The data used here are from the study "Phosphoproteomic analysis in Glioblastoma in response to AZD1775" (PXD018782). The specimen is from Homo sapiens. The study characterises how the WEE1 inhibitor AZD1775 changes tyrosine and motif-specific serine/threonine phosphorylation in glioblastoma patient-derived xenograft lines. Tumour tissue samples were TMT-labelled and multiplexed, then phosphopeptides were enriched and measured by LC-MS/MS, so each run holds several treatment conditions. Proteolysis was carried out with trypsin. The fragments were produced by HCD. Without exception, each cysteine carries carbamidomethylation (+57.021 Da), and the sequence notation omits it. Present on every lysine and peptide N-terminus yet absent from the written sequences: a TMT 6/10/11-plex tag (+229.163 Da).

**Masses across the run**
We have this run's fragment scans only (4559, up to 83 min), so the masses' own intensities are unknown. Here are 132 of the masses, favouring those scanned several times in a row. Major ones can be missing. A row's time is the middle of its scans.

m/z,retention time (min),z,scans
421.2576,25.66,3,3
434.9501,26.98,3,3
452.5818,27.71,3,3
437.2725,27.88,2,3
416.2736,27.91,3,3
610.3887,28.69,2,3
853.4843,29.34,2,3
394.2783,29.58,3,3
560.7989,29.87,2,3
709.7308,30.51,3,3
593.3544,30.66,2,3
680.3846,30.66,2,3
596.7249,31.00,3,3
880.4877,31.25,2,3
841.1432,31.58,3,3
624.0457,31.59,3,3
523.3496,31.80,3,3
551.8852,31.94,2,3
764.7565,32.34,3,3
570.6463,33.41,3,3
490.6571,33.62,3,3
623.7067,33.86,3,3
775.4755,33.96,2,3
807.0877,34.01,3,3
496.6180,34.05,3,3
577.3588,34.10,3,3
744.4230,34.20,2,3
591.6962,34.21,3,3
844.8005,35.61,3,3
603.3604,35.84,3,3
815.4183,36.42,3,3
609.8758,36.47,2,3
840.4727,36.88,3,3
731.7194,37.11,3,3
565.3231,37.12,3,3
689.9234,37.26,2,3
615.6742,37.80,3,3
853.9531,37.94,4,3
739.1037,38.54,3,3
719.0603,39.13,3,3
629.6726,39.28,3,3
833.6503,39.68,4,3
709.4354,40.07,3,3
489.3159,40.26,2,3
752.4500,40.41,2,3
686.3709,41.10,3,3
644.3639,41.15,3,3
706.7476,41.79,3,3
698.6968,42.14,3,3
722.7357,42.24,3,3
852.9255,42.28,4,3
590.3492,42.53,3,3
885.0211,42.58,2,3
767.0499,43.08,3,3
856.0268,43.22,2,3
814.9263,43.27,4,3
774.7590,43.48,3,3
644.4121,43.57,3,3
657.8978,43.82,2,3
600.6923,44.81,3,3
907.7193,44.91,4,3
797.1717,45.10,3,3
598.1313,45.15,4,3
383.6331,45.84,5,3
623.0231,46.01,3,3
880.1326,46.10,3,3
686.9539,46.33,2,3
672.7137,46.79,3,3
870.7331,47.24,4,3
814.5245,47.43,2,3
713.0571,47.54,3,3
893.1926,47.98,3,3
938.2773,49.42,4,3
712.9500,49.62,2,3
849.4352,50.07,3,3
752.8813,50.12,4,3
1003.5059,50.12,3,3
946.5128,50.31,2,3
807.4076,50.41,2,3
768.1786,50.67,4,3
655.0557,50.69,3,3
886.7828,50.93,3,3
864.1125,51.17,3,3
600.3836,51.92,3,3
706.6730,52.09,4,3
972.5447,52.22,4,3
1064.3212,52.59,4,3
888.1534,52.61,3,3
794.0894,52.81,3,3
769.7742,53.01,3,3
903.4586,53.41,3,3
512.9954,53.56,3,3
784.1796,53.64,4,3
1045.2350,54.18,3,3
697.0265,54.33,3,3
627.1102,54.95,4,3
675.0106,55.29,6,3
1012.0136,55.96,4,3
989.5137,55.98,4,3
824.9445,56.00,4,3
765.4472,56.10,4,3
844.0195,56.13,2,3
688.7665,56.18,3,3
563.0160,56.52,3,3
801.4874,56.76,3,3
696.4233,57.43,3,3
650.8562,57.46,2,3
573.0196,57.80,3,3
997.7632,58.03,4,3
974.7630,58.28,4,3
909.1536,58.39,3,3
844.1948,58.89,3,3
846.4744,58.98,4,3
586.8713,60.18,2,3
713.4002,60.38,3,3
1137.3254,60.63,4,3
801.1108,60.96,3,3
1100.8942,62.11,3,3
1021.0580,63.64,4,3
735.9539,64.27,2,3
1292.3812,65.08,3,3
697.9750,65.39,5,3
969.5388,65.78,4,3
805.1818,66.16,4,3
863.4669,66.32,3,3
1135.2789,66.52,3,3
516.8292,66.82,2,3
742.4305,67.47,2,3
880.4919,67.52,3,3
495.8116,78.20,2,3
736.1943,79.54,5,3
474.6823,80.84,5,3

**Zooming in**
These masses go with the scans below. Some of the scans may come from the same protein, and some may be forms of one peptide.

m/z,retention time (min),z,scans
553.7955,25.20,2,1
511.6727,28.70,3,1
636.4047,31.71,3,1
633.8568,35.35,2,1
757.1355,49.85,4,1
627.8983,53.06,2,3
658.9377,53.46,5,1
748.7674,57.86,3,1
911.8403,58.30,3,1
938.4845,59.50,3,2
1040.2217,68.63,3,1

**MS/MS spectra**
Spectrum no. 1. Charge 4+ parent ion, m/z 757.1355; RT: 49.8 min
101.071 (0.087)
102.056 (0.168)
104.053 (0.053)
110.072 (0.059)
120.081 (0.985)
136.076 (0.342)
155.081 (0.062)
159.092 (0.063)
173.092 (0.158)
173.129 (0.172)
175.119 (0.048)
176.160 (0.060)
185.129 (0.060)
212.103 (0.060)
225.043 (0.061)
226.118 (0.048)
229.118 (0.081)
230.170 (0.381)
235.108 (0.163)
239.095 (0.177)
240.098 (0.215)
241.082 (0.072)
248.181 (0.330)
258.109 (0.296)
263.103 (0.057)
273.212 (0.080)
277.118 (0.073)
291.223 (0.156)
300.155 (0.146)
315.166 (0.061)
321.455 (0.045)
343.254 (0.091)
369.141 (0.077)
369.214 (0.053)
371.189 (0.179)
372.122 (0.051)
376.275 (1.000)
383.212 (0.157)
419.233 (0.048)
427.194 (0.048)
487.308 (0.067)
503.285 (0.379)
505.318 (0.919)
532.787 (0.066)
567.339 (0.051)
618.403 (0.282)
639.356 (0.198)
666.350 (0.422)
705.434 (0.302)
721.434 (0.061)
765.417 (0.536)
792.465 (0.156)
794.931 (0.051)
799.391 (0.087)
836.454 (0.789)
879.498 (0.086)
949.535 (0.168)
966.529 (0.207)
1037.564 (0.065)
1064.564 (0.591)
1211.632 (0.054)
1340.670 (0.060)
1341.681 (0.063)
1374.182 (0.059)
Proposed peptides: unassigned

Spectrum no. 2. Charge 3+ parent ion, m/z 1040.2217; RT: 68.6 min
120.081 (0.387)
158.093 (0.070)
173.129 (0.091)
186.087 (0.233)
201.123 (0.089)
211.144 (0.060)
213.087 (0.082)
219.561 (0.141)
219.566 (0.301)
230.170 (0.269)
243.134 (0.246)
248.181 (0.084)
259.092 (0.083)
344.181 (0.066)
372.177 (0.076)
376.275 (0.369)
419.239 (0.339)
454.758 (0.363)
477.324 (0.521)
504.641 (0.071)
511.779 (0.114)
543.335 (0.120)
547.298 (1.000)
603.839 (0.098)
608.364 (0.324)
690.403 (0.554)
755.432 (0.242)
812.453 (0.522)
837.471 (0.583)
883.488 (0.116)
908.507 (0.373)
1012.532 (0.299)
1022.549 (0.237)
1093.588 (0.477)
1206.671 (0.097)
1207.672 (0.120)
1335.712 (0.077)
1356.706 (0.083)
Proposed peptides:
* ELAFFANALEEVSIETIEAGFMTK, 99%
Assignments:
m/z 376.275: y1+
m/z 477.324: y2+
m/z 608.364: y3+
m/z 755.432: y4+
m/z 812.453: y5+
m/z 883.488: y6+
m/z 1012.532: y7+
m/z 543.335: b3+
m/z 690.403: b4+
m/z 837.471: b5+
m/z 908.507: b6+
m/z 1022.549: b7+
m/z 1093.588: b8+
m/z 1206.671: b9+
m/z 1335.712: b10+
m/z 158.093: int. AN-CO
m/z 173.129: int. SI-CO
m/z 186.087: int. AN
m/z 201.123: int. SI
m/z 243.134: int. LE
m/z 259.092: int. EE
m/z 344.181: int. IET
m/z 372.177: int. LEE
m/z 120.081: immonium F
m/z 230.170: tag ion
m/z 1207.672: b9+ 13C

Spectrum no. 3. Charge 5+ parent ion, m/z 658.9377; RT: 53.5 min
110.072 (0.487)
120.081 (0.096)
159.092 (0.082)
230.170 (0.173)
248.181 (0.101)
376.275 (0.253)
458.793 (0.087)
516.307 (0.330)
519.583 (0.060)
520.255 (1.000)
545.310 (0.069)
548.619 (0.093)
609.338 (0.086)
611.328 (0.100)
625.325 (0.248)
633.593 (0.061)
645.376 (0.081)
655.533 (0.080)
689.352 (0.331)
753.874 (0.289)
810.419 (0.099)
Proposed peptides: unassigned

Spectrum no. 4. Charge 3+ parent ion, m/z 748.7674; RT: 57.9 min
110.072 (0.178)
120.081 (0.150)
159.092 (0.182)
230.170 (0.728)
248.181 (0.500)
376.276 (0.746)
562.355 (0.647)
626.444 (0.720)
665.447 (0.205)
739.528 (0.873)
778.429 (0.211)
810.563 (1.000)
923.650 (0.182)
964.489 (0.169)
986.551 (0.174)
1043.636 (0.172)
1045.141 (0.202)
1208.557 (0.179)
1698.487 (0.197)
Proposed peptides:
* ILGILALIDEGETDWK, 99%
Assignments:
m/z 376.276: y1+
m/z 562.355: y2+
m/z 778.429: y4+
m/z 964.489: y6+
m/z 1208.557: y8+
m/z 626.444: b4+
m/z 739.528: b5+
m/z 810.563: b6+
m/z 923.650: b7+
m/z 159.092: immonium W
m/z 230.170: tag ion

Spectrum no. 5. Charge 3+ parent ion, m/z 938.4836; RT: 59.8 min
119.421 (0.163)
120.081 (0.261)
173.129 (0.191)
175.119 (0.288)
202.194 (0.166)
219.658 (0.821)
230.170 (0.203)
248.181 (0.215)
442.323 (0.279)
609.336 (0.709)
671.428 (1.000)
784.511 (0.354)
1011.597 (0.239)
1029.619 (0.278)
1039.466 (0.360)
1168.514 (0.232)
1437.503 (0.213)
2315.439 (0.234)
Proposed peptides:
* VLTQIGTSIQDFIEAEDDLSSFR, 90%
Assignments:
m/z 175.119: y1+
m/z 609.336: y5+
m/z 1039.466: y9+
m/z 1168.514: y10+
m/z 442.323: b2+
m/z 671.428: b4+
m/z 784.511: b5+
m/z 1029.619: b8+
m/z 1011.597: b8-H2O+
m/z 120.081: immonium F
m/z 230.170: tag ion

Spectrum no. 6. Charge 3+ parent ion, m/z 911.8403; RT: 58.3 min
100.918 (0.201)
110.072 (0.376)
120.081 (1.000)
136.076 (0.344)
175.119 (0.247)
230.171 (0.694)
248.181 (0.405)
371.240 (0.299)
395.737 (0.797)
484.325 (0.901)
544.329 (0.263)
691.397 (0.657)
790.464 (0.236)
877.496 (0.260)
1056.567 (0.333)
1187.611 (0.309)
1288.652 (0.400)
Proposed peptides:
* SLNFVSTLLQITMSEQLDLPVR, 90%
Assignments:
m/z 175.119: y1+
m/z 371.240: y3+
m/z 484.325: y4+
m/z 1056.567: y9+
m/z 1187.611: y10+
m/z 1288.652: y11+
m/z 544.329: b3+
m/z 691.397: b4+
m/z 790.464: b5+
m/z 877.496: b6+
m/z 120.081: immonium F
m/z 230.171: tag ion

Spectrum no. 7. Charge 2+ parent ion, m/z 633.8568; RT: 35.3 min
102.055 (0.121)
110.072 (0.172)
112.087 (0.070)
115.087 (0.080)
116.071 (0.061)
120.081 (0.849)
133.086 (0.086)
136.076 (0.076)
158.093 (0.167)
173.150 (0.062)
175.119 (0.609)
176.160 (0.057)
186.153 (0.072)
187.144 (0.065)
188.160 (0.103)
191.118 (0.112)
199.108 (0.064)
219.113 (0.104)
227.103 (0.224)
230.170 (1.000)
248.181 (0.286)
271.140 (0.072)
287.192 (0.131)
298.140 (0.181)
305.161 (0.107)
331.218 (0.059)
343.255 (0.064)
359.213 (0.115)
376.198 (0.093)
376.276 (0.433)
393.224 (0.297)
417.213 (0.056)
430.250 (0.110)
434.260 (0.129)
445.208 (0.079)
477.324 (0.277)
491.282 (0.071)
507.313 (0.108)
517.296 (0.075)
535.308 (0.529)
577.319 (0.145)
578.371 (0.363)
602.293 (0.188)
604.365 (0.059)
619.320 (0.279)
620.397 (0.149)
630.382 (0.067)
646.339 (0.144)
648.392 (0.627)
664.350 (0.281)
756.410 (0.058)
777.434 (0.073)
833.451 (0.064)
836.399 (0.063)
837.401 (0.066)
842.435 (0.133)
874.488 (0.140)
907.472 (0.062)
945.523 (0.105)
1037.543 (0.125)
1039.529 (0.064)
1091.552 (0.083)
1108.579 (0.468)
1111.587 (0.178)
Proposed peptides:
* GFTIPEAFR, 99%
Assignments:
m/z 175.119: y1+
m/z 393.224: y3+
m/z 619.320: y5+
m/z 833.451: y7+
m/z 287.192: b1+
m/z 434.260: b2+
m/z 535.308: b3+
m/z 648.392: b4+
m/z 874.488: b6+
m/z 945.523: b7+
m/z 158.093: y1-NH3+
m/z 305.161: y2-NH3+
m/z 376.198: y3-NH3+
m/z 602.293: y5-NH3+
m/z 517.296: b3-H2O+
m/z 630.382: b4-H2O+
m/z 507.313: a3+
m/z 620.397: a4+
m/z 298.140: int. PEA
m/z 445.208: int. PEAF
m/z 102.055: immonium E
m/z 112.087: immonium R-NH3
m/z 120.081: immonium F
m/z 230.170: tag ion

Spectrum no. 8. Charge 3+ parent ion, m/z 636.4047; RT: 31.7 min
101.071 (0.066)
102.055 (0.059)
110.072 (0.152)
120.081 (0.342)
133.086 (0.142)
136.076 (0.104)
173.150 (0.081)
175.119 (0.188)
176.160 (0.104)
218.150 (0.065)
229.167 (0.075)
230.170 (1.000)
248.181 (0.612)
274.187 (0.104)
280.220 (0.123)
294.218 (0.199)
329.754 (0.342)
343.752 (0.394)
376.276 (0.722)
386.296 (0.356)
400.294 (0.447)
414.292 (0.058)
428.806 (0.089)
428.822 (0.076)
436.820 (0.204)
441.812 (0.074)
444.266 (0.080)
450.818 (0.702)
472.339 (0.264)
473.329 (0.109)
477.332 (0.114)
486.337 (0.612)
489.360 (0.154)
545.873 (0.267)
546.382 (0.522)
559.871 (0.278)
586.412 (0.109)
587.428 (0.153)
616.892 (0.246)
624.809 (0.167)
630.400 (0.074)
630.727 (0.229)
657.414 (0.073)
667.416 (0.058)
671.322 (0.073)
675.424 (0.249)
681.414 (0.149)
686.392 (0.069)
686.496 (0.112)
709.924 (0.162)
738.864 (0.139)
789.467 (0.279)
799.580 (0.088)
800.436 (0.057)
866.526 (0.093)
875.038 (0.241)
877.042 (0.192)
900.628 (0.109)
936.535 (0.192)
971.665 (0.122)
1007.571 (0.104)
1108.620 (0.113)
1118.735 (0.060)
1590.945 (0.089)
Proposed peptides:
* KVREYQVGIK, 95%
Assignments:
m/z 376.276: y1+
m/z 489.360: y2+
m/z 546.382: y3+
m/z 587.428: b1+
m/z 294.218: b1++
m/z 686.496: b2+
m/z 343.752: b2++
m/z 681.414: b7++
m/z 709.924: b8++
m/z 630.400: parent-H2O+++
m/z 630.727: parent-NH3+++
m/z 101.071: immonium Q
m/z 102.055: immonium E
m/z 136.076: immonium Y
m/z 230.170: tag ion

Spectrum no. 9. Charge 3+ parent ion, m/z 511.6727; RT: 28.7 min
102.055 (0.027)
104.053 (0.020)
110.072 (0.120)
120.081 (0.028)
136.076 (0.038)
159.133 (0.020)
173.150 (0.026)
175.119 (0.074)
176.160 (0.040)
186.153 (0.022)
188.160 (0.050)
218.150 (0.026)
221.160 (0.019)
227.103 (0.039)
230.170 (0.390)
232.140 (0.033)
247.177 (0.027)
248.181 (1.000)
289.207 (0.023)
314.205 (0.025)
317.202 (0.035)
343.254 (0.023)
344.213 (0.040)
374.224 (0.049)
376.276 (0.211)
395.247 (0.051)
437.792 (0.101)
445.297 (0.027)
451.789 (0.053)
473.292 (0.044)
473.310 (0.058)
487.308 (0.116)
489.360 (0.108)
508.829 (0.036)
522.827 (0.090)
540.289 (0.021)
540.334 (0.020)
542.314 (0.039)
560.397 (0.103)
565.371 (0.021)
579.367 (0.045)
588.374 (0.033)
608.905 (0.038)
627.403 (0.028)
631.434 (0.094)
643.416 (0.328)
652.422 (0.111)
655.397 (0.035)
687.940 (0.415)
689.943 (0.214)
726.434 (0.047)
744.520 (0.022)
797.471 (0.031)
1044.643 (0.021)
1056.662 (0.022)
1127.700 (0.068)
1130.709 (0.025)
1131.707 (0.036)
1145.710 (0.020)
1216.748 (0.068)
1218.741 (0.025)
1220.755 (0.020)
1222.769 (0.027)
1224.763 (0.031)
Proposed peptides:
* SGLEKAIK, 99%
Assignments:
m/z 376.276: y1+
m/z 489.360: y2+
m/z 560.397: y3+
m/z 608.905: y7++
m/z 317.202: b1+
m/z 374.224: b2+
m/z 487.308: b3+
m/z 1044.643: b6+
m/z 522.827: b6++
m/z 579.367: b7++
m/z 289.207: a1+
m/z 102.055: immonium E
m/z 230.170: tag ion

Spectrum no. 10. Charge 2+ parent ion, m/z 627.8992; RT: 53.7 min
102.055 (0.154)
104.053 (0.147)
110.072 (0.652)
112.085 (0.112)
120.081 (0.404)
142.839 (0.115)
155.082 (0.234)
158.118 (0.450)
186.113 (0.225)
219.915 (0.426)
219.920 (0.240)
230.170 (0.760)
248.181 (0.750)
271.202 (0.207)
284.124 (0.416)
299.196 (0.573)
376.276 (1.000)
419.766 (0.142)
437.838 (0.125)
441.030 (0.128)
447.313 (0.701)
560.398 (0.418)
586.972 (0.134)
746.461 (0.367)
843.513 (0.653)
Proposed peptides: no reliable match

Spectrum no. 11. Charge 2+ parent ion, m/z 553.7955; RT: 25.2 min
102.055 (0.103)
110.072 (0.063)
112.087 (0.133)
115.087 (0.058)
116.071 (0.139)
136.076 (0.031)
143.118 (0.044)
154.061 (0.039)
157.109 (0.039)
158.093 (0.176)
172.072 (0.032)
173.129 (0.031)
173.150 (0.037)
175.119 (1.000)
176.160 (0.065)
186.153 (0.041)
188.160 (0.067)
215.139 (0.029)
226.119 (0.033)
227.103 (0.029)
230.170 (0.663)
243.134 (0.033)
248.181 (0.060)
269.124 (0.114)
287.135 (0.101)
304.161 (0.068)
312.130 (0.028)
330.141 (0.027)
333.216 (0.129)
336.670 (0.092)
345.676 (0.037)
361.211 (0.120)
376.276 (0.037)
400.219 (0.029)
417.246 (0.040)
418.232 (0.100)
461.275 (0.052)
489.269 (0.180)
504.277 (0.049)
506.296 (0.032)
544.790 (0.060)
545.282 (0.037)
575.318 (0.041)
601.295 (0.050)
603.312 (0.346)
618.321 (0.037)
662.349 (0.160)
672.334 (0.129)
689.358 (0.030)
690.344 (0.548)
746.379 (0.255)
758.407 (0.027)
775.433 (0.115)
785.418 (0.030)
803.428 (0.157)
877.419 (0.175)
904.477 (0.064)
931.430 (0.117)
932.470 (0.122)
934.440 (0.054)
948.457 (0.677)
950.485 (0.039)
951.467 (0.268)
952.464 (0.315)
Proposed peptides:
* MGANSLER, 99%
Assignments:
m/z 175.119: y1+
m/z 304.161: y2+
m/z 417.246: y3+
m/z 504.277: y4+
m/z 618.321: y5+
m/z 689.358: y6+
m/z 746.379: y7+
m/z 361.211: b1+
m/z 418.232: b2+
m/z 489.269: b3+
m/z 603.312: b4+
m/z 690.344: b5+
m/z 803.428: b6+
m/z 932.470: b7+
m/z 157.109: y1-H2O+
m/z 158.093: y1-NH3+
m/z 287.135: y2-NH3+
m/z 601.295: y5-NH3+
m/z 336.670: y6-NH3++
m/z 400.219: b2-H2O+
m/z 672.334: b5-H2O+
m/z 785.418: b6-H2O+
m/z 333.216: a1+
m/z 461.275: a3+
m/z 575.318: a4+
m/z 662.349: a5+
m/z 775.433: a6+
m/z 904.477: a7+
m/z 544.790: parent-H2O++
m/z 545.282: parent-NH3++
m/z 215.139: int. LE-CO
m/z 243.134: int. LE
m/z 330.141: int. GANS
m/z 102.055: immonium E
m/z 112.087: immonium R-NH3
m/z 230.170: tag ion

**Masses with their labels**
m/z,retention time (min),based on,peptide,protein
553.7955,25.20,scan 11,MGANSLER,HNRNPM
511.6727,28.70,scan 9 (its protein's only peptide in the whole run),SGLEKAIK,TRIP4 (rests on one peptide)
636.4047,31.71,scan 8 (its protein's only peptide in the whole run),KVREYQVGIK,TEAD3 (rests on one peptide)
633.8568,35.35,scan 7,GFTIPEAFR,CLIC1
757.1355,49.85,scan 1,unlabelled,-
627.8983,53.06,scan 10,unlabelled,-
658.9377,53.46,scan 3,unlabelled,-
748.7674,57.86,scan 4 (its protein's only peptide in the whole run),ILGILALIDEGETDWK,PPA2 (rests on one peptide)
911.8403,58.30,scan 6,SLNFVSTLLQITMSEQLDLPVR,IPO7
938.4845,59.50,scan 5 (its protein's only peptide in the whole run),VLTQIGTSIQDFIEAEDDLSSFR,POSTN (rests on one peptide)
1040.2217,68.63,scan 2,ELAFFANALEEVSIETIEAGFMTK,IDH1